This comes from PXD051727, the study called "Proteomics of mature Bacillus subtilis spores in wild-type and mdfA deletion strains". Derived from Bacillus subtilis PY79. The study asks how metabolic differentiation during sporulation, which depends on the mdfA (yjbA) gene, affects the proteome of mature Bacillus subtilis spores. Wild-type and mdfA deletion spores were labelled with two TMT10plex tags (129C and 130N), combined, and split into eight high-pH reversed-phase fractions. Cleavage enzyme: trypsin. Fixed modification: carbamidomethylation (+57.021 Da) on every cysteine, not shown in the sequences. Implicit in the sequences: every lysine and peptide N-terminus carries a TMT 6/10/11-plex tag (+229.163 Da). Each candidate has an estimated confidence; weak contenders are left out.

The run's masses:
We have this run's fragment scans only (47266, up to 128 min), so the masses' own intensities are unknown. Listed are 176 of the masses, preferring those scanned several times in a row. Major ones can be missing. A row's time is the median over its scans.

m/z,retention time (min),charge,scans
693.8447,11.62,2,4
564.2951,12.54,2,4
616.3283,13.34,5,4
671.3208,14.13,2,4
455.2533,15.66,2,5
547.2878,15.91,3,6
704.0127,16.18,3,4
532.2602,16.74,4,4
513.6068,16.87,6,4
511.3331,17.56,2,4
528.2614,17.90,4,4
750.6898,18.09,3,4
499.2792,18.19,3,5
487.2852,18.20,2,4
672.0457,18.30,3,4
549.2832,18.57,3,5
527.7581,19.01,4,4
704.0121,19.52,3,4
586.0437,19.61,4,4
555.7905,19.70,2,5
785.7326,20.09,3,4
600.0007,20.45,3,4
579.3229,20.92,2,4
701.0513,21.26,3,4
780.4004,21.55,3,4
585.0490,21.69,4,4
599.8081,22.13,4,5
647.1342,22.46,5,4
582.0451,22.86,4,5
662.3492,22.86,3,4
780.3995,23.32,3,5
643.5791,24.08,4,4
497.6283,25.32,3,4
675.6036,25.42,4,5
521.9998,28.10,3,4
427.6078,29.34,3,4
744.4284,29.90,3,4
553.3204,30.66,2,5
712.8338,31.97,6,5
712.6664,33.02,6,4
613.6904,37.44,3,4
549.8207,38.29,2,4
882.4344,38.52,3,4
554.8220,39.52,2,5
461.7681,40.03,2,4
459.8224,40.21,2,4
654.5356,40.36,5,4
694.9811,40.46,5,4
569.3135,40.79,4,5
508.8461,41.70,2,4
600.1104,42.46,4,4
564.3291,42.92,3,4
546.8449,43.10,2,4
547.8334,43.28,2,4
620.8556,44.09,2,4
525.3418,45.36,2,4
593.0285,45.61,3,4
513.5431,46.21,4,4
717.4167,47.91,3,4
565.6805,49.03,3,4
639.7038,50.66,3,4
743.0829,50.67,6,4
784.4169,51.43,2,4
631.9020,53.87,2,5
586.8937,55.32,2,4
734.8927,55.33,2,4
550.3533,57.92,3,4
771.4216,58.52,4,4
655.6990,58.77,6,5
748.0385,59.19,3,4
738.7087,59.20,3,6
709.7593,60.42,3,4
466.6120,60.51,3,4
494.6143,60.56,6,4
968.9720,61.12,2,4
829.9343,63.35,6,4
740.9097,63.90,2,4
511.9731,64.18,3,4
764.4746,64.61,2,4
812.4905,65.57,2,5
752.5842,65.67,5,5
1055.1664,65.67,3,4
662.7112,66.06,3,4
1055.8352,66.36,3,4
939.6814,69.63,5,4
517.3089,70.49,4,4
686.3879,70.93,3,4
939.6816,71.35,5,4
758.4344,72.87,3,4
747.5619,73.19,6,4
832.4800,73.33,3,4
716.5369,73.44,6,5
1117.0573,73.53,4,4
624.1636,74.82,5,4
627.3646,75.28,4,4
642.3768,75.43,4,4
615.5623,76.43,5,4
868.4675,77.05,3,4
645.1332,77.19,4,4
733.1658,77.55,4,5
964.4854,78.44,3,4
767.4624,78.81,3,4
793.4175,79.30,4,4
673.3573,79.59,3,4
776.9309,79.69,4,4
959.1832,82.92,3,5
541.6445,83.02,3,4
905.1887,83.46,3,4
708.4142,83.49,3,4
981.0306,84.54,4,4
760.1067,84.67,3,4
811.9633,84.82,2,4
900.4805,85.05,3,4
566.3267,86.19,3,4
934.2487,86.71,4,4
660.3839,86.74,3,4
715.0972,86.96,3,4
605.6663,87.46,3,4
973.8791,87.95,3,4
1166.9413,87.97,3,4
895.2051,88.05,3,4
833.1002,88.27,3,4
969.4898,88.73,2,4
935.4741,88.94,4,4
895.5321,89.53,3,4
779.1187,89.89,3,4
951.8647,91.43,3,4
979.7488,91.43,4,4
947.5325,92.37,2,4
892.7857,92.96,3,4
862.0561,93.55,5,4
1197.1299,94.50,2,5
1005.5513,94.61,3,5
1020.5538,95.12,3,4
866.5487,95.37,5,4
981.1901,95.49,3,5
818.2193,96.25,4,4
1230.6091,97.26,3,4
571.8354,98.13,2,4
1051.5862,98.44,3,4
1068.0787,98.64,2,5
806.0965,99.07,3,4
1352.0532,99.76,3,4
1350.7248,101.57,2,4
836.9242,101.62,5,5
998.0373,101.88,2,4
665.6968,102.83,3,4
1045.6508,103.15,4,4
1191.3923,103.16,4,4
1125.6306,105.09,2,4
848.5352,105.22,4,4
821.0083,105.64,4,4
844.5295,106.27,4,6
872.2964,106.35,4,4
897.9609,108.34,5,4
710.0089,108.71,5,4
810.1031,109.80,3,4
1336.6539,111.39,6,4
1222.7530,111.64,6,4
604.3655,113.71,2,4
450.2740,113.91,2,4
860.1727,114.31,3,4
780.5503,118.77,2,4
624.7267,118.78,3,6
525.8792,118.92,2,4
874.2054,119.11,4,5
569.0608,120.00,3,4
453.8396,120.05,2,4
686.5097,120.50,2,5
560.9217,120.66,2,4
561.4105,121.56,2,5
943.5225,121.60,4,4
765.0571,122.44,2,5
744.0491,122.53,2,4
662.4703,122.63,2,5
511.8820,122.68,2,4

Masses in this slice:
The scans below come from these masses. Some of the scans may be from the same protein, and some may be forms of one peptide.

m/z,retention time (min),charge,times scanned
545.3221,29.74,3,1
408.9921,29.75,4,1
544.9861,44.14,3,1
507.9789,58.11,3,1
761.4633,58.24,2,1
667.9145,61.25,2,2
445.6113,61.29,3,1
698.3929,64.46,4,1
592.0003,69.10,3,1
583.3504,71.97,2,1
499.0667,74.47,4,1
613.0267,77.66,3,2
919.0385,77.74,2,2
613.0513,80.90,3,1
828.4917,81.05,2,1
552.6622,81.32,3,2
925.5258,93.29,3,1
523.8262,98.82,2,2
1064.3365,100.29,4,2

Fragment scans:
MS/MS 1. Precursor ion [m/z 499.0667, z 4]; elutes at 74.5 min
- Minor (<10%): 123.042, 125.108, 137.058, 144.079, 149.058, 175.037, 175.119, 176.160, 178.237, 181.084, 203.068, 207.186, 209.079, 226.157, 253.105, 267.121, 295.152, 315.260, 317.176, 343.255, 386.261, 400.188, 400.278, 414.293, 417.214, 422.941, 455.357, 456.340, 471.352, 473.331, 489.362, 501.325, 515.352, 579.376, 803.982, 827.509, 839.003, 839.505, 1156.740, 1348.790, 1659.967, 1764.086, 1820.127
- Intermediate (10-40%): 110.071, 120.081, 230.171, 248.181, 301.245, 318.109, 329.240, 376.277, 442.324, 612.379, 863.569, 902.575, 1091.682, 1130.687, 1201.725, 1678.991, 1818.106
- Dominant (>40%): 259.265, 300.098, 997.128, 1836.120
Candidates:
1) SLKDVEAFLKR (fairly confident)
Source protein: DNA polymerase/3'-5' exonuclease PolX (polX, P94544)
Labelled peaks: 120.081 -> F immonium, 175.119 -> y1+, 230.171 -> tag ion, 501.325 -> b5++, 515.352 -> y2-NH3+, 863.569 -> y5+, 902.575 -> b4+, 997.128 -> parent++, 1091.682 -> y7+, 1130.687 -> b6+, 1201.725 -> b7+, 1348.790 -> b8+

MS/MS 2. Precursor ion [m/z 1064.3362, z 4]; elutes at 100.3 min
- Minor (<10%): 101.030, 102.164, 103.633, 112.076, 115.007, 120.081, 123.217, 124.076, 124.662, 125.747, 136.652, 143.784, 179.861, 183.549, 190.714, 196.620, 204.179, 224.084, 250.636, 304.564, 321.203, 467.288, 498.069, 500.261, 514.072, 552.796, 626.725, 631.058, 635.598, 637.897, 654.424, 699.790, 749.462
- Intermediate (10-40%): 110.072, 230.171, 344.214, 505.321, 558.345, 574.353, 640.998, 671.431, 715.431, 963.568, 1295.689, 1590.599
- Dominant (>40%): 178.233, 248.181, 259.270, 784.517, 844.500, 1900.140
Candidates:
1) NITILPFSAENIKPGMTVIAGNAFPDTHPEIEK selected as M+2 (doubtful)
2) NITILPFSAENIKPGMTVIAGN[Deamidated]AFPDTHPEIEK selected as M+1 (doubtful)
3) NITILPFSAEN[Deamidated]IKPGMTVIAGNAFPDTHPEIEK selected as M+1 (doubtful)
A deamidated peptide is hard to tell from a heavier isotope of the unmodified one.
Source protein: UDP-N-acetylmuramate--L-alanine ligase (murC, P40778), if the peptide is right
Labelled peaks for the first candidate: 110.072 -> H immonium, 120.081 -> F immonium, 230.171 -> tag ion, 344.214 -> b1+, 505.321 -> y2+, 558.345 -> b3+, 671.431 -> b4+, 784.517 -> b5+, 844.500 -> y5+, 1900.140 -> b13+

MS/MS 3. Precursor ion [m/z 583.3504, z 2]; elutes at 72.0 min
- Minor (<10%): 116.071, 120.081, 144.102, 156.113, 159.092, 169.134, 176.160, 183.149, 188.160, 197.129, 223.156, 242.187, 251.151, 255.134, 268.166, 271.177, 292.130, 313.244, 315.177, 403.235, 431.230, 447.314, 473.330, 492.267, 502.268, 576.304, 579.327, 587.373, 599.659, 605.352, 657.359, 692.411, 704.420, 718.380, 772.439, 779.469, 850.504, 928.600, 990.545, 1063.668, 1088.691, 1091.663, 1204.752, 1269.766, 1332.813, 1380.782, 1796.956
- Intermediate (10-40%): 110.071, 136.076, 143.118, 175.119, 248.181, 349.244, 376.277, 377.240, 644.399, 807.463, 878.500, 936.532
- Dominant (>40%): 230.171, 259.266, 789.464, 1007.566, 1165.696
Candidates:
1) FPIGYALR (confident)
Source protein: DNA polymerase/3'-5' exonuclease PolX (polX, P94544)
Labelled peaks: 120.081 -> F immonium, 136.076 -> Y immonium, 175.119 -> y1+, 230.171 -> tag ion, 268.166 -> internal PIG, 271.177 -> y2-NH3+, 292.130 -> internal GYA, 349.244 -> a1+, 377.240 -> b1+, 431.230 -> internal PIGY, 502.268 -> internal PIGYA, 579.327 -> y5+, 587.373 -> b3+, 644.399 -> b4+, 692.411 -> y6+, 772.439 -> y7-NH3+, 779.469 -> a5+, 789.464 -> y7+, 807.463 -> b5+, 850.504 -> a6+, 878.500 -> b6+, 1165.696 -> parent+

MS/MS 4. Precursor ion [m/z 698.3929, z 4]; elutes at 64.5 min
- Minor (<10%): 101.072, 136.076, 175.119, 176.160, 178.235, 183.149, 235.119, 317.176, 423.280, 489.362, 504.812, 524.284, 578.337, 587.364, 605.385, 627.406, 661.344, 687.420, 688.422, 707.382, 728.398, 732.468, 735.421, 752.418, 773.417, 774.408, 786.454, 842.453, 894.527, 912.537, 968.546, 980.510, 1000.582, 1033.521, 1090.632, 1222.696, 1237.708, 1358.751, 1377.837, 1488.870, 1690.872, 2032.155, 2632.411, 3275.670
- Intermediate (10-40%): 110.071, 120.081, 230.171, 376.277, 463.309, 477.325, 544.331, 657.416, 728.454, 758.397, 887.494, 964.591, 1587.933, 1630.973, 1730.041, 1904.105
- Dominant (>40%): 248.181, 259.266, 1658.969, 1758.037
Candidates:
1) QKYPDREIVAVFQPHTFTR (confident)
Source protein: UDP-N-acetylmuramate--L-alanine ligase (murC, P40778)
Labelled peaks: 101.072 -> Q immonium, 110.071 -> H immonium, 120.081 -> F immonium, 136.076 -> Y immonium, 175.119 -> y1+, 230.171 -> tag ion, 524.284 -> y4+, 661.344 -> y5+, 758.397 -> y6+, 842.453 -> y14-NH3++, 1033.521 -> y8+, 1090.632 -> b5+, 1358.751 -> b7-NH3+, 1488.870 -> b8+, 1587.933 -> b9+, 1630.973 -> a10+, 1658.969 -> b10+, 1730.041 -> a11+, 1758.037 -> b11+

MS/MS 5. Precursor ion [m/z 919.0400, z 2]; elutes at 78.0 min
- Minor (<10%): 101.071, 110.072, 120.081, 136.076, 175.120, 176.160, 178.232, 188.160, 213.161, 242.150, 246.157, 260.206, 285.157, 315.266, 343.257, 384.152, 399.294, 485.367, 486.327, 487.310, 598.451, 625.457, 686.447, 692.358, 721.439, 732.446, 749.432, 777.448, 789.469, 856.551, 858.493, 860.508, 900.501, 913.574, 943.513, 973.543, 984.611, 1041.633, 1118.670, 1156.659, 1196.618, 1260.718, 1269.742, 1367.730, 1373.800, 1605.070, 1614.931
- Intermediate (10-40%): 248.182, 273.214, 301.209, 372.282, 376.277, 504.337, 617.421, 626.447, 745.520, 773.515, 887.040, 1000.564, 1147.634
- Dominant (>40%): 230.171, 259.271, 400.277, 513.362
Candidates:
1) AVLIFM[Oxidation]GAGDIQK (confident)
Source protein: UDP-N-acetylmuramate--L-alanine ligase (murC, P40778)
Labelled peaks: 101.071 -> Q immonium, 120.081 -> F immonium, 213.161 -> internal VL, 230.171 -> tag ion, 242.150 -> internal IQ, 273.214 -> a1+, 301.209 -> b1+, 372.282 -> a2+, 376.277 -> y1+, 400.277 -> b2+, 485.367 -> a3+, 486.327 -> y2-H2O+, 487.310 -> y2-NH3+, 504.337 -> y2+, 513.362 -> b3+, 598.451 -> a4+, 617.421 -> y3+, 626.447 -> b4+, 732.446 -> y4+, 745.520 -> a5+, 773.515 -> b5+, 789.469 -> y5+, 856.551 -> b6-CH4SO+, 860.508 -> y6+, 887.040 -> parent-CH4SO++, 900.501 -> y7-NH3+, 913.574 -> b7-CH4SO+, 984.611 -> b8-CH4SO+, 1000.564 -> y8-CH4SO+, 1041.633 -> b9-CH4SO+, 1147.634 -> y9-CH4SO+, 1156.659 -> b10-CH4SO+, 1260.718 -> y10-CH4SO+, 1269.742 -> b11-CH4SO+, 1373.800 -> y11-CH4SO+

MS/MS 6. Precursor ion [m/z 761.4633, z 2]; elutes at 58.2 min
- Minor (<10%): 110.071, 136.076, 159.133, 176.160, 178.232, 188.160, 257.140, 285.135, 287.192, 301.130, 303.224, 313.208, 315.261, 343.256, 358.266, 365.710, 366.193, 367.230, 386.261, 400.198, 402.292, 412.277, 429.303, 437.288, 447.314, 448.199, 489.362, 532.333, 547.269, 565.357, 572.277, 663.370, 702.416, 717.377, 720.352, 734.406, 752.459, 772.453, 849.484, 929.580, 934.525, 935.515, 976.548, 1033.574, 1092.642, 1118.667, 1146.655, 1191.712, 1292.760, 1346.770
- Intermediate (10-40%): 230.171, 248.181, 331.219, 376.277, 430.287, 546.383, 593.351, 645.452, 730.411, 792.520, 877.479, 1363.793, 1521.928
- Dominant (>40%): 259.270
Candidates:
1) TVYHFVGIK (confident)
Source protein: UDP-N-acetylmuramate--L-alanine ligase (murC, P40778)
Labelled peaks: 110.071 -> H immonium, 136.076 -> Y immonium, 230.171 -> tag ion, 257.140 -> internal HF-CO, 285.135 -> internal HF, 301.130 -> internal YH, 303.224 -> a1+, 331.219 -> b1+, 358.266 -> y1-H2O+, 365.710 -> b4++, 376.277 -> y1+, 400.198 -> internal VYH, 402.292 -> a2+, 412.277 -> b2-H2O+, 430.287 -> b2+, 448.199 -> internal YHF, 489.362 -> y2+, 546.383 -> y3+, 547.269 -> internal VYHF, 565.357 -> a3+, 593.351 -> b3+, 645.452 -> y4+, 702.416 -> a4+, 730.411 -> b4+, 752.459 -> parent-H2O++, 792.520 -> y5+, 849.484 -> a5+, 877.479 -> b5+, 929.580 -> y6+, 976.548 -> b6+, 1033.574 -> b7+, 1092.642 -> y7+, 1118.667 -> a8+, 1146.655 -> b8+, 1191.712 -> y8+, 1521.928 -> parent+

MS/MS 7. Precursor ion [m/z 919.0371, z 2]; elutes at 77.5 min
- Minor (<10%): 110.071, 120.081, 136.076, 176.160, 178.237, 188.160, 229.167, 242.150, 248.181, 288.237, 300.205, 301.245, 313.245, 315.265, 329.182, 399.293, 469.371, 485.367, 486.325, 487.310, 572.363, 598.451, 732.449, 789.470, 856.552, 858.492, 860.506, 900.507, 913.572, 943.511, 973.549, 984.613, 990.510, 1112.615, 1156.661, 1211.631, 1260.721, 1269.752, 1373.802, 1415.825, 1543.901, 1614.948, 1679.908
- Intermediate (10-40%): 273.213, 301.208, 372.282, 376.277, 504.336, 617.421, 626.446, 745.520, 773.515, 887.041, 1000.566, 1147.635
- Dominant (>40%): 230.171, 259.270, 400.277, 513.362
The same precursor as scan 5. Recurring here: that scan's b4+, b5+, y1+, y2+, y3+, y4+, y5+ and y6+.
Candidates:
1) AVLIFM[Oxidation]GAGDIQK (confident)
Source protein: UDP-N-acetylmuramate--L-alanine ligase (murC, P40778)
Labelled peaks: 120.081 -> F immonium, 230.171 -> tag ion, 242.150 -> internal IQ, 273.213 -> a1+, 301.208 -> b1+, 372.282 -> a2+, 376.277 -> y1+, 400.277 -> b2+, 485.367 -> a3+, 486.325 -> y2-H2O+, 487.310 -> y2-NH3+, 504.336 -> y2+, 513.362 -> b3+, 598.451 -> a4+, 617.421 -> y3+, 626.446 -> b4+, 732.449 -> y4+, 745.520 -> a5+, 773.515 -> b5+, 789.470 -> y5+, 856.552 -> b6-CH4SO+, 860.506 -> y6+, 887.041 -> parent-CH4SO++, 900.507 -> y7-NH3+, 913.572 -> b7-CH4SO+, 984.613 -> b8-CH4SO+, 1000.566 -> y8-CH4SO+, 1147.635 -> y9-CH4SO+, 1156.661 -> b10-CH4SO+, 1211.631 -> y9+, 1260.721 -> y10-CH4SO+, 1269.752 -> b11-CH4SO+, 1373.802 -> y11-CH4SO+

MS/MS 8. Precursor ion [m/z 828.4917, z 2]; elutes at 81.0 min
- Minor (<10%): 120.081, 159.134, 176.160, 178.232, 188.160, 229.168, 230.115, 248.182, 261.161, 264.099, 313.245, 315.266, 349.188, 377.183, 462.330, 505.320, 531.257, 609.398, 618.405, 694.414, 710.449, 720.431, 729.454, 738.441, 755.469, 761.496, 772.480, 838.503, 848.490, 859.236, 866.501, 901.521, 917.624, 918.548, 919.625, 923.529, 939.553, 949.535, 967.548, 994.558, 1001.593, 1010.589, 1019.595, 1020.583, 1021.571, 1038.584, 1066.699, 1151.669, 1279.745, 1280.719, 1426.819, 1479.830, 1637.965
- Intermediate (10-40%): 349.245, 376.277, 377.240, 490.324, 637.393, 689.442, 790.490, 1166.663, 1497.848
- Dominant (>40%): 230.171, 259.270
Candidates:
1) FIFTQTALEK (confident)
Source protein: UDP-N-acetylmuramate--L-alanine ligase (murC, P40778)
Labelled peaks: 120.081 -> F immonium, 230.115 -> internal TQ, 230.171 -> tag ion, 261.161 -> internal IF, 349.245 -> a1+, 376.277 -> y1+, 377.183 -> internal FTQ, 377.240 -> b1+, 462.330 -> a2+, 490.324 -> b2+, 505.320 -> y2+, 609.398 -> a3+, 618.405 -> y3+, 637.393 -> b3+, 689.442 -> y4+, 710.449 -> a4+, 720.431 -> b4-H2O+, 738.441 -> b4+, 772.480 -> y5-H2O+, 790.490 -> y5+, 838.503 -> a5+, 848.490 -> b5-H2O+, 866.501 -> b5+, 901.521 -> y6-NH3+, 918.548 -> y6+, 939.553 -> a6+, 949.535 -> b6-H2O+, 967.548 -> b6+, 1001.593 -> y7-H2O+, 1010.589 -> a7+, 1019.595 -> y7+, 1020.583 -> b7-H2O+, 1038.584 -> b7+, 1151.669 -> b8+, 1166.663 -> y8+, 1279.745 -> y9+, 1280.719 -> b9+

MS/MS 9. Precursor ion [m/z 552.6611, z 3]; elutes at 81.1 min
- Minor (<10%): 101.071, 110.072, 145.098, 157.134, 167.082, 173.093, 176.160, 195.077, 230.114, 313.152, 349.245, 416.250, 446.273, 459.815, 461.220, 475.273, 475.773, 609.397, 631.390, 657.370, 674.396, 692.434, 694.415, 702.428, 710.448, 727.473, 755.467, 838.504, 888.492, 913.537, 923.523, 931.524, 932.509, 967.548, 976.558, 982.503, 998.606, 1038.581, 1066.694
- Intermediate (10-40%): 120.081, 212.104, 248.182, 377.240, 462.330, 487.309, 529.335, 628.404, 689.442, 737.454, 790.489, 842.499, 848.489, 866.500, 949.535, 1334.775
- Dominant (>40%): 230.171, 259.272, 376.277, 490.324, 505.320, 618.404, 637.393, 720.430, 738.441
Same neutral mass as scan 8, in a different charge state and at about the same time. The peaks in common include that scan's b5+, b6+, b7+, y1+, y2+, y3+, y4+ and y5+.
Candidates:
1) FIFTQTALEK (confident)
Source protein: UDP-N-acetylmuramate--L-alanine ligase (murC, P40778)
Labelled peaks: 101.071 -> Q immonium, 120.081 -> F immonium, 145.098 -> internal TA-CO, 173.093 -> internal TA, 212.104 -> internal TQ-H2O, 230.114 -> internal TQ, 230.171 -> tag ion, 349.245 -> a1+, 376.277 -> y1+, 377.240 -> b1+, 462.330 -> a2+, 487.309 -> y2-H2O+, 490.324 -> b2+, 505.320 -> y2+, 609.397 -> a3+, 618.404 -> y3+, 637.393 -> b3+, 689.442 -> y4+, 710.448 -> a4+, 720.430 -> b4-H2O+, 738.441 -> b4+, 790.489 -> y5+, 838.504 -> a5+, 848.489 -> b5-H2O+, 866.500 -> b5+, 949.535 -> b6-H2O+, 967.548 -> b6+, 1038.581 -> b7+

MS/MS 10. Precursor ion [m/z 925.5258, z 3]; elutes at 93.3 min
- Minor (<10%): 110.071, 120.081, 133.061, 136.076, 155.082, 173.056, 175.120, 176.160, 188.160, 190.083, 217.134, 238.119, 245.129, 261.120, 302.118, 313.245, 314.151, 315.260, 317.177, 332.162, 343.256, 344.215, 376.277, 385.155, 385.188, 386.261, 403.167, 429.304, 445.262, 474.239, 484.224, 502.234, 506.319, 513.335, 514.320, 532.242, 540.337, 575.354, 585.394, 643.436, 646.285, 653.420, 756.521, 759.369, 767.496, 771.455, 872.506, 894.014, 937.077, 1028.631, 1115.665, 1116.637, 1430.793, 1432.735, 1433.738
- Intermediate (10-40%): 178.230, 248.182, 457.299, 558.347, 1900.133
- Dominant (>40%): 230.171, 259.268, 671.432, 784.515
Candidates:
1) NITILPFSAENIKPGM[Oxidation]TVIAGN (leaning)
2) NITILPFSAENIKP[Oxidation]GMTVIAGN (doubtful)
The fragments leave the site open.
Source protein: UDP-N-acetylmuramate--L-alanine ligase (murC, P40778)
Labelled peaks for the first candidate: 120.081 -> F immonium, 133.061 -> y1+, 173.056 -> y2-NH3+, 190.083 -> y2+, 230.171 -> tag ion, 261.120 -> y3+, 302.118 -> internal PGM[Oxidation], 314.151 -> internal PFS-H2O, 332.162 -> internal PFS, 344.215 -> b1+, 403.167 -> internal PGM[Oxidation]T, 429.304 -> a2+, 457.299 -> b2+, 502.234 -> internal PGM[Oxidation]TV, 532.242 -> internal PFSAE, 540.337 -> b3-H2O+, 558.347 -> b3+, 585.394 -> internal NIK, 643.436 -> a4+, 646.285 -> internal PFSAEN, 653.420 -> b4-H2O+, 671.432 -> b4+, 756.521 -> a5+, 767.496 -> b5-NH3+, 784.515 -> b5+, 1028.631 -> b7+, 1115.665 -> b8+, 1900.133 -> b13+

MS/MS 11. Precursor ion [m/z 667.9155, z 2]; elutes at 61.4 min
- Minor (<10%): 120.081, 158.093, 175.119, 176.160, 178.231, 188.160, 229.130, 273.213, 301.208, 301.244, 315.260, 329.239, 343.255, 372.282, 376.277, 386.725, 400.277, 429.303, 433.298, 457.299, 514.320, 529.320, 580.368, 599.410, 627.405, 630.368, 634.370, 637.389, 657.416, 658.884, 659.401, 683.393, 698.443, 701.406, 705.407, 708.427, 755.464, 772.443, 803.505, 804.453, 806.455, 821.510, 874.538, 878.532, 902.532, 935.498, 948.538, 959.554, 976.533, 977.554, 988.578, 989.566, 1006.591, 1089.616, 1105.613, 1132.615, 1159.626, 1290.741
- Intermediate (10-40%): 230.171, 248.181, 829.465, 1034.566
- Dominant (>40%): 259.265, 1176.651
Candidates:
1) VQGLAGFGK (confident)
Source protein: DNA polymerase/3'-5' exonuclease PolX (polX, P94544)
Labelled peaks: 120.081 -> F immonium, 230.171 -> tag ion, 301.244 -> a1+, 329.239 -> b1+, 376.277 -> y1+, 429.303 -> a2+, 433.298 -> y2+, 457.299 -> b2+, 514.320 -> b3+, 580.368 -> y3+, 599.410 -> a4+, 627.405 -> b4+, 637.389 -> y4+, 659.401 -> parent-NH3++, 698.443 -> b5+, 708.427 -> y5+, 755.464 -> b6+, 821.510 -> y6+, 874.538 -> a7+, 878.532 -> y7+, 902.532 -> b7+, 959.554 -> b8+, 989.566 -> y8-NH3+, 1006.591 -> y8+

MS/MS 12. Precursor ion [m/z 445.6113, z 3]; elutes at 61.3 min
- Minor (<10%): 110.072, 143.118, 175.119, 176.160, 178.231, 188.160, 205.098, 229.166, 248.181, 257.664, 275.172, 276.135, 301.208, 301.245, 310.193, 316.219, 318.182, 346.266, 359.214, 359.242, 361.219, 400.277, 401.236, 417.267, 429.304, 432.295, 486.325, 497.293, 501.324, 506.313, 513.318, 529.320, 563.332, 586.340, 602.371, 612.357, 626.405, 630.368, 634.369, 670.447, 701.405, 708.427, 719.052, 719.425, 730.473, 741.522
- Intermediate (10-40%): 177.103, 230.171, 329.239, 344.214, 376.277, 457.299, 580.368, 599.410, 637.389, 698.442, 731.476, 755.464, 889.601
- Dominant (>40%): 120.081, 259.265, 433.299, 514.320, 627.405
Same neutral mass as scan 11, at another charge and at about the same time. Recurring here: scan 11's b4+, b5+, b6+, y1+, y2+, y3+, y4+ and y5+.
Candidates:
1) VQGLAGFGK (confident)
Source protein: DNA polymerase/3'-5' exonuclease PolX (polX, P94544)
Labelled peaks: 120.081 -> F immonium, 177.103 -> internal GF-CO, 205.098 -> internal GF, 230.171 -> tag ion, 276.135 -> internal AGF, 301.245 -> a1+, 329.239 -> b1+, 376.277 -> y1+, 429.304 -> a2+, 433.299 -> y2+, 457.299 -> b2+, 486.325 -> a3+, 497.293 -> b3-NH3+, 514.320 -> b3+, 580.368 -> y3+, 599.410 -> a4+, 627.405 -> b4+, 637.389 -> y4+, 670.447 -> a5+, 698.442 -> b5+, 708.427 -> y5+, 755.464 -> b6+
Probably mixed in: AVETAAGFLAR (3+, m/z 445.59): 175.119 -> y1+, 359.242 -> y3+, 400.277 -> b2+, 506.313 -> y4+, 529.320 -> b3+, 563.332 -> y5+, 630.368 -> b4+, 634.369 -> y6+, 701.405 -> b5+

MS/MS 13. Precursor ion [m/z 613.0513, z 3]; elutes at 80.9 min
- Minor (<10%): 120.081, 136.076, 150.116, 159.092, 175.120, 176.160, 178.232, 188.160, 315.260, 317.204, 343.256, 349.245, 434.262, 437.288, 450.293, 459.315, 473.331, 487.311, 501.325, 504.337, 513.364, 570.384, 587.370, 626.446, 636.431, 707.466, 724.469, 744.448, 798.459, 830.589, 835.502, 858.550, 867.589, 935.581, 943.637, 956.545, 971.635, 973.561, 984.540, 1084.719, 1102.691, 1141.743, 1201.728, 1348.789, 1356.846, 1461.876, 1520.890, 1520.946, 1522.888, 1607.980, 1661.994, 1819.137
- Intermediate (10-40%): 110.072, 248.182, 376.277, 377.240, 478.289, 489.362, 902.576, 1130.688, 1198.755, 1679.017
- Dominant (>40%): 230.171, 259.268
Relative to scan 1, this peptide measures about 156.11 Da lighter. Shared peaks include scan 1's b4+, b5++, b6+, b7+ and b8+. Shifted by that mass: that scan's y5+ to 707.466 (y4+ here), y7+ to 935.581 (y6+ here).
Candidates:
1) SLKDVEAFLK (confident)
Source protein: DNA polymerase/3'-5' exonuclease PolX (polX, P94544)
Labelled peaks: 120.081 -> F immonium, 230.171 -> tag ion, 317.204 -> b1+, 376.277 -> y1+, 489.362 -> y2+, 501.325 -> b5++, 636.431 -> y3+, 707.466 -> y4+, 902.576 -> b4+, 935.581 -> y6+, 1102.691 -> a6+, 1130.688 -> b6+, 1201.728 -> b7+, 1348.789 -> b8+, 1461.876 -> b9+, 1520.946 -> y9+

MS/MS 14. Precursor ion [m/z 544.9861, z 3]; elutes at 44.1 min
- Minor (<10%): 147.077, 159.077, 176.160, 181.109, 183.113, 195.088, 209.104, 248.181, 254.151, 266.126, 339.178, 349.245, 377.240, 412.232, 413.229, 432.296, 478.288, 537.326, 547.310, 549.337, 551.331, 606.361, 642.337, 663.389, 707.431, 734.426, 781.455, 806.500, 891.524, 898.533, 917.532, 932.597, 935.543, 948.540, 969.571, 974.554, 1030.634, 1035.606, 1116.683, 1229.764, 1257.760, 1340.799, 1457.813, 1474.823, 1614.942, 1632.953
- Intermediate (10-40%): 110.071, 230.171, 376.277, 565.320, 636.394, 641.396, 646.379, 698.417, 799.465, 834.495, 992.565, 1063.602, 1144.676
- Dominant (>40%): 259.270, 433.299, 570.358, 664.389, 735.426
Candidates:
1) FTSVAVTGAHGK (confident)
Source protein: UDP-N-acetylmuramate--L-alanine ligase (murC, P40778)
Labelled peaks: 110.071 -> H immonium, 159.077 -> internal TG, 181.109 -> internal AH-CO, 195.088 -> internal HG, 209.104 -> internal AH, 230.171 -> tag ion, 266.126 -> internal GAH, 349.245 -> a1+, 376.277 -> y1+, 377.240 -> b1+, 433.299 -> y2+, 478.288 -> b2+, 537.326 -> a3+, 547.310 -> b3-H2O+, 565.320 -> b3+, 570.358 -> y3+, 636.394 -> a4+, 641.396 -> y4+, 646.379 -> b4-H2O+, 664.389 -> b4+, 698.417 -> y5+, 707.431 -> a5+, 735.426 -> b5+, 781.455 -> y6-H2O+, 799.465 -> y6+, 806.500 -> a6+, 834.495 -> b6+, 898.533 -> y7+, 917.532 -> b7-H2O+, 935.543 -> b7+, 969.571 -> y8+, 974.554 -> b8-H2O+, 992.565 -> b8+, 1035.606 -> a9+, 1063.602 -> b9+, 1632.953 -> parent+

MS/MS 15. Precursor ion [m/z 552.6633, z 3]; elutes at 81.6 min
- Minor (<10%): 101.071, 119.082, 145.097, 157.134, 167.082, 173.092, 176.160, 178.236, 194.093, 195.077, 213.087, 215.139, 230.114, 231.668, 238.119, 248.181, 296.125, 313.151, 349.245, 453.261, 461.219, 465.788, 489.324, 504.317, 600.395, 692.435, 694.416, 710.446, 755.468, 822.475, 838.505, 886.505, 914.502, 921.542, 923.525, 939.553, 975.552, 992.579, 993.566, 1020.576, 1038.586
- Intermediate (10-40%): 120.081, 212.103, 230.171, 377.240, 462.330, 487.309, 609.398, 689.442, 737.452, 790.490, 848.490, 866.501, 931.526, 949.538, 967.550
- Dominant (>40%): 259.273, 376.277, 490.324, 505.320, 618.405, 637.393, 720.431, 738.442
The same neutral mass as scan 8, at another charge. Recurring here: that scan's b5+, b6+, b7+, y1+, y2+, y3+, y4+ and y5+.
Candidates:
1) FIFTQTALEK (confident)
Source protein: UDP-N-acetylmuramate--L-alanine ligase (murC, P40778)
Labelled peaks: 101.071 -> Q immonium, 120.081 -> F immonium, 145.097 -> internal TA-CO, 173.092 -> internal TA, 212.103 -> internal TQ-H2O, 230.114 -> internal TQ, 230.171 -> tag ion, 349.245 -> a1+, 376.277 -> y1+, 377.240 -> b1+, 462.330 -> a2+, 487.309 -> y2-H2O+, 490.324 -> b2+, 505.320 -> y2+, 600.395 -> y3-H2O+, 609.398 -> a3+, 618.405 -> y3+, 637.393 -> b3+, 689.442 -> y4+, 710.446 -> a4+, 720.431 -> b4-H2O+, 738.442 -> b4+, 790.490 -> y5+, 838.505 -> a5+, 848.490 -> b5-H2O+, 866.501 -> b5+, 939.553 -> a6+, 949.538 -> b6-H2O+, 967.550 -> b6+, 1020.576 -> b7-H2O+, 1038.586 -> b7+

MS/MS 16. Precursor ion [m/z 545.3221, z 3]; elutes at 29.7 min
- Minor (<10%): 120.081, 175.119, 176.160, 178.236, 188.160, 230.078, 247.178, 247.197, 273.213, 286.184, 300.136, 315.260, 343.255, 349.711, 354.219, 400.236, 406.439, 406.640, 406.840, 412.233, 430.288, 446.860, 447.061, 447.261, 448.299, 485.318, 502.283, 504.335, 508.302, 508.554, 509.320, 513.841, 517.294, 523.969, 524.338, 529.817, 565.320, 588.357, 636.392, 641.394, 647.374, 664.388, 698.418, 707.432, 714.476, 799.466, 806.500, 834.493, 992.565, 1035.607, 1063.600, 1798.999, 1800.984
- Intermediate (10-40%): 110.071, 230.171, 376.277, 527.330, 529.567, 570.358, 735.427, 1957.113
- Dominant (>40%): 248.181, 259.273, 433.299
Candidates:
1) FTSVAVTGAHGK selected as M+1 (confident)
Source protein: UDP-N-acetylmuramate--L-alanine ligase (murC, P40778)
Labelled peaks: 110.071 -> H immonium, 120.081 -> F immonium, 230.171 -> tag ion, 349.711 -> y5++, 376.277 -> y1+, 400.236 -> y6++, 433.299 -> y2+, 565.320 -> b3+, 570.358 -> y3+, 636.392 -> a4+, 641.394 -> y4+, 664.388 -> b4+, 698.418 -> y5+, 707.432 -> a5+, 735.427 -> b5+, 799.466 -> y6+, 806.500 -> a6+, 834.493 -> b6+, 992.565 -> b8+, 1035.607 -> a9+, 1063.600 -> b9+

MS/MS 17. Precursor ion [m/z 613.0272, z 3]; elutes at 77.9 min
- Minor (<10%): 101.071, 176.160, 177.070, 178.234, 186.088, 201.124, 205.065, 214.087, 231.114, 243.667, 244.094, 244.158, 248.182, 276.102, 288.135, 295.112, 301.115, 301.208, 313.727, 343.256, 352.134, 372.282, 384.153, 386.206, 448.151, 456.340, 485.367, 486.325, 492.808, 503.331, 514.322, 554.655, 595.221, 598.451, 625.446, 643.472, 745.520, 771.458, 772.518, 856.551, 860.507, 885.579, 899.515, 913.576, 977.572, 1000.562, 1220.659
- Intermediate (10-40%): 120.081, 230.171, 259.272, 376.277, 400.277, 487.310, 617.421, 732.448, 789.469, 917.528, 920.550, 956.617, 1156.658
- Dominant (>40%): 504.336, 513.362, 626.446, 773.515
The same neutral mass as scan 7, at another charge and at about the same time. Shared peaks include that scan's b4+, b5+, y1+, y2+, y3+, y4+, y5+ and y6+.
Candidates:
1) AVLIFM[Oxidation]GAGDIQK (confident)
Source protein: UDP-N-acetylmuramate--L-alanine ligase (murC, P40778)
Labelled peaks: 101.071 -> Q immonium, 120.081 -> F immonium, 177.070 -> internal M[Oxidation]G-CO, 186.088 -> internal GAG, 205.065 -> internal M[Oxidation]G, 230.171 -> tag ion, 244.094 -> internal AGD, 244.158 -> y2-NH3++, 276.102 -> internal M[Oxidation]GA, 295.112 -> internal FM[Oxidation], 301.115 -> internal GAGD, 301.208 -> b1+, 352.134 -> internal FM[Oxidation]G, 372.282 -> a2+, 376.277 -> y1+, 400.277 -> b2+, 485.367 -> a3+, 486.325 -> y2-H2O+, 487.310 -> y2-NH3+, 504.336 -> y2+, 513.362 -> b3+, 598.451 -> a4+, 617.421 -> y3+, 626.446 -> b4+, 732.448 -> y4+, 745.520 -> a5+, 771.458 -> y5-H2O+, 773.515 -> b5+, 789.469 -> y5+, 856.551 -> b6-CH4SO+, 860.507 -> y6+, 899.515 -> y7-H2O+, 913.576 -> b7-CH4SO+, 917.528 -> y7+, 920.550 -> b6+, 977.572 -> b7+, 1000.562 -> y8-CH4SO+, 1156.658 -> b10-CH4SO+, 1220.659 -> b10+

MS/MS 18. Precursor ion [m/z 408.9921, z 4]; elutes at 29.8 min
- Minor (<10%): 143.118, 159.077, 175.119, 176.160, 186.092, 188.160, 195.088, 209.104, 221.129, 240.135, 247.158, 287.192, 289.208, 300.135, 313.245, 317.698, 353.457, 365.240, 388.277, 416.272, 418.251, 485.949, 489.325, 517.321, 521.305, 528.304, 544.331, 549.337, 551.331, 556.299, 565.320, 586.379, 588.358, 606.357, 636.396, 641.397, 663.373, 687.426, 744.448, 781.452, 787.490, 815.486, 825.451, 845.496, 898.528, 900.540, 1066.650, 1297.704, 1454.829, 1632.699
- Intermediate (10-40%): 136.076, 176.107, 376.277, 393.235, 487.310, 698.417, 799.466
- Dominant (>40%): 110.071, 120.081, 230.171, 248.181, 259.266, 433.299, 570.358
The same neutral mass as scan 14, in a different charge state, but 14 min earlier. Recurring here: that scan's b3+, y1+, y2+, y3+, y4+, y5+, y6+ and y7+.
Candidates:
1) FTSVAVTGAHGK (confident)
Source protein: UDP-N-acetylmuramate--L-alanine ligase (murC, P40778)
Labelled peaks: 110.071 -> H immonium, 120.081 -> F immonium, 159.077 -> internal TG, 195.088 -> internal HG, 209.104 -> internal AH, 230.171 -> tag ion, 376.277 -> y1+, 416.272 -> y2-NH3+, 433.299 -> y2+, 565.320 -> b3+, 570.358 -> y3+, 641.397 -> y4+, 698.417 -> y5+, 781.452 -> y6-H2O+, 799.466 -> y6+, 898.528 -> y7+

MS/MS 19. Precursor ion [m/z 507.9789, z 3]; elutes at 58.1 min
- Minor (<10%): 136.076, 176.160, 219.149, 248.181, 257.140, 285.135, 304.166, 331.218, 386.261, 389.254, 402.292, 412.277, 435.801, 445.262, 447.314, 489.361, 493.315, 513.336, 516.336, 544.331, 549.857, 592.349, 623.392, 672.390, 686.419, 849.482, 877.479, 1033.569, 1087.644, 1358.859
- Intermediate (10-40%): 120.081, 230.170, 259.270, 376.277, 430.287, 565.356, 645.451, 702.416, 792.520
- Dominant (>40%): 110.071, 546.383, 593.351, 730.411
Same neutral mass as scan 6, in a different charge state and at about the same time. Recurring here: scan 6's b4+, b5+, b7+, y1+, y2+, y3+, y4+ and y5+.
Candidates:
1) TVYHFVGIK (confident)
Source protein: UDP-N-acetylmuramate--L-alanine ligase (murC, P40778)
Labelled peaks: 110.071 -> H immonium, 120.081 -> F immonium, 136.076 -> Y immonium, 230.170 -> tag ion, 257.140 -> internal HF-CO, 285.135 -> internal HF, 304.166 -> internal FVG, 331.218 -> b1+, 376.277 -> y1+, 402.292 -> a2+, 412.277 -> b2-H2O+, 430.287 -> b2+, 489.361 -> y2+, 546.383 -> y3+, 565.356 -> a3+, 593.351 -> b3+, 645.451 -> y4+, 702.416 -> a4+, 730.411 -> b4+, 792.520 -> y5+, 849.482 -> a5+, 877.479 -> b5+, 1033.569 -> b7+

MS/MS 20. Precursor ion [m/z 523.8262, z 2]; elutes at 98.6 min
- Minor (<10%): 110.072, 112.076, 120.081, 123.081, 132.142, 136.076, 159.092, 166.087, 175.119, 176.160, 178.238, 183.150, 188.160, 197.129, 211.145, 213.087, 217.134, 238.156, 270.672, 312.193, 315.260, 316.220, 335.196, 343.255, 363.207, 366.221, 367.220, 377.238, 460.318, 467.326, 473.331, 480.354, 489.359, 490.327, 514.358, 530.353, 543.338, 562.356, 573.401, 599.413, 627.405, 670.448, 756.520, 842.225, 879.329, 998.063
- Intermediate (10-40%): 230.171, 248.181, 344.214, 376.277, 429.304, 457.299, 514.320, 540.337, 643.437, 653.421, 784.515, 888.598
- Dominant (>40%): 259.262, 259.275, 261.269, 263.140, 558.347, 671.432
Candidates:
1) NITILPF (confident)
Source protein: UDP-N-acetylmuramate--L-alanine ligase (murC, P40778)
Labelled peaks: 120.081 -> F immonium, 166.087 -> y1+, 183.150 -> internal LP-CO, 211.145 -> internal LP, 230.171 -> tag ion, 263.140 -> y2+, 316.220 -> a1+, 344.214 -> b1+, 429.304 -> a2+, 457.299 -> b2+, 530.353 -> a3+, 540.337 -> b3-H2O+, 558.347 -> b3+, 643.437 -> a4+, 653.421 -> b4-H2O+, 671.432 -> b4+, 756.520 -> a5+, 784.515 -> b5+

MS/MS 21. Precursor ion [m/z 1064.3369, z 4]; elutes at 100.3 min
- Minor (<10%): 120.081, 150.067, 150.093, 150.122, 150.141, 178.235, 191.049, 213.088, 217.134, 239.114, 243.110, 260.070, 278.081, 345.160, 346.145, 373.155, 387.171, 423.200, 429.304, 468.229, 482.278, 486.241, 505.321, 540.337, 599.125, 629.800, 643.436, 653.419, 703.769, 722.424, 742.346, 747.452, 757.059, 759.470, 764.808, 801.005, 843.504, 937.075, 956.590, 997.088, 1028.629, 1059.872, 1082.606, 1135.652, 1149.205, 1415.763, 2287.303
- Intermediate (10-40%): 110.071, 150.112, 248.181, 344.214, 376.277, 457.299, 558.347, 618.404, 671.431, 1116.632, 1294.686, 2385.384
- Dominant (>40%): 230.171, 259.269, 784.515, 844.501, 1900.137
Candidates:
1) NITILPFSAENIKPGMTVIAGNAFPDTHPEIEK selected as M+2 (leaning)
2) NITILPFSAENIKPGMTVIAGN[Deamidated]AFPDTHPEIEK selected as M+1 (doubtful)
3) NITILPFSAEN[Deamidated]IKPGMTVIAGNAFPDTHPEIEK selected as M+1 (doubtful)
A deamidated peptide is hard to tell from a heavier isotope of the unmodified one.
Source protein: UDP-N-acetylmuramate--L-alanine ligase (murC, P40778)
Labelled peaks for the first candidate: 110.071 -> H immonium, 120.081 -> F immonium, 213.088 -> internal PD, 230.171 -> tag ion, 239.114 -> internal TH, 243.110 -> internal AGN, 344.214 -> b1+, 376.277 -> y1+, 387.171 -> internal PGMT, 429.304 -> a2+, 457.299 -> b2+, 482.278 -> y6-H2O++, 486.241 -> internal PGMTV, 505.321 -> y2+, 540.337 -> b3-H2O+, 558.347 -> b3+, 618.404 -> y3+, 643.436 -> a4+, 653.419 -> b4-H2O+, 671.431 -> b4+, 747.452 -> y4+, 784.515 -> b5+, 844.501 -> y5+, 1028.629 -> b7+, 1082.606 -> y7+, 1294.686 -> y9+, 1900.137 -> b13+, 2385.384 -> b18+

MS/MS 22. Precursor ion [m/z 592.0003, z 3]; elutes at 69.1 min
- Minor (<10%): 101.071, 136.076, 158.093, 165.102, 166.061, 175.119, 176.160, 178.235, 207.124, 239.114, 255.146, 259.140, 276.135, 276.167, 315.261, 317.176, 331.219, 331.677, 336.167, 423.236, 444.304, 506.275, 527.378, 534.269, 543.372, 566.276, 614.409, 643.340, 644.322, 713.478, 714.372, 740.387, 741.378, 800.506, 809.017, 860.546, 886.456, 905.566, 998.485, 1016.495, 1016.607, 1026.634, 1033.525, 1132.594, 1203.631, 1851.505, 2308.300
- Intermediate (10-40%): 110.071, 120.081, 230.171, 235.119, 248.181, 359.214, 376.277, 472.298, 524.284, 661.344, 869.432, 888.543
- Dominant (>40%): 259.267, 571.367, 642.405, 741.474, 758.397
Against scan 4, the neutral mass is about 1016.56 Da lighter. Shared peaks include that scan's y1+, y4+, y5+, y6+ and y8+. Shifted by that mass: scan 4's b8+ to 472.298 (b2+ here), b9+ to 571.367 (b3+ here), b10+ to 642.405 (b4+ here), b11+ to 741.474 (b5+ here).
Candidates:
1) EIVAVFQPHTFTR (confident)
Source protein: UDP-N-acetylmuramate--L-alanine ligase (murC, P40778)
Labelled peaks: 101.071 -> Q immonium, 110.071 -> H immonium, 120.081 -> F immonium, 158.093 -> y1-NH3+, 175.119 -> y1+, 207.124 -> internal PH-CO, 230.171 -> tag ion, 235.119 -> internal PH, 239.114 -> internal HT, 259.140 -> y2-NH3+, 276.135 -> internal FQ, 276.167 -> y2+, 331.219 -> a1+, 336.167 -> internal PHT, 359.214 -> b1+, 423.236 -> y3+, 444.304 -> a2+, 472.298 -> b2+, 506.275 -> y4-H2O+, 524.284 -> y4+, 543.372 -> a3+, 571.367 -> b3+, 614.409 -> a4+, 642.405 -> b4+, 644.322 -> y5-NH3+, 661.344 -> y5+, 713.478 -> a5+, 740.387 -> y6-H2O+, 741.474 -> b5+, 758.397 -> y6+, 860.546 -> a6+, 869.432 -> y7-NH3+, 886.456 -> y7+, 888.543 -> b6+, 1016.495 -> y8-NH3+, 1016.607 -> b7+, 1033.525 -> y8+, 1132.594 -> y9+, 1203.631 -> y10+

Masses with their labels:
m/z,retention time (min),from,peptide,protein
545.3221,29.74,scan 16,FTSVAVTGAHGK selected as M+1,murC
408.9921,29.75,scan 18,FTSVAVTGAHGK,murC
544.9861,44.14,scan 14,FTSVAVTGAHGK,murC
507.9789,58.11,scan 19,TVYHFVGIK,murC
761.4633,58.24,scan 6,TVYHFVGIK,murC
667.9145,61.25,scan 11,VQGLAGFGK,polX
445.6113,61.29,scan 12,VQGLAGFGK,polX
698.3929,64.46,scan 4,QKYPDREIVAVFQPHTFTR,murC
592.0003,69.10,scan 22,EIVAVFQPHTFTR,murC
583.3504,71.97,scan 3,FPIGYALR,polX
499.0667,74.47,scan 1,SLKDVEAFLKR,polX
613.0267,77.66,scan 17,AVLIFM[Oxidation]GAGDIQK,murC
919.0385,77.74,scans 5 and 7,AVLIFM[Oxidation]GAGDIQK,murC
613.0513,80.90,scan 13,SLKDVEAFLK,polX
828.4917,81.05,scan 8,FIFTQTALEK,murC
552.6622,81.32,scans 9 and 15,FIFTQTALEK,murC
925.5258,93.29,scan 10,NITILPFSAENIKPGM[Oxidation]TVIAGN (site uncertain),murC
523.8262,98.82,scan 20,NITILPF,murC
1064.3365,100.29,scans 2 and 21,NITILPFSAENIKPGMTVIAGNAFPDTHPEIEK selected as M+2 (uncertain),murC

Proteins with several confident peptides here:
- Scans 1, 3, 11, 12 and 13: 4 peptides of DNA polymerase/3'-5' exonuclease PolX (polX, P94544). These scans cover residues 125-133, 153-160 and 558-568 of its 570 residues.
- Scans 4, 5, 6, 7, 8, 9, 10, 14, 15, 16, 17, 18, 19, 20, 21 and 22: 9 peptides of UDP-N-acetylmuramate--L-alanine ligase (murC, P40778). These scans cover residues 2-10, 36-45, 47-79, 101-112, 329-347 and 410-422 of its 432 residues. Scan 2 may belong here too.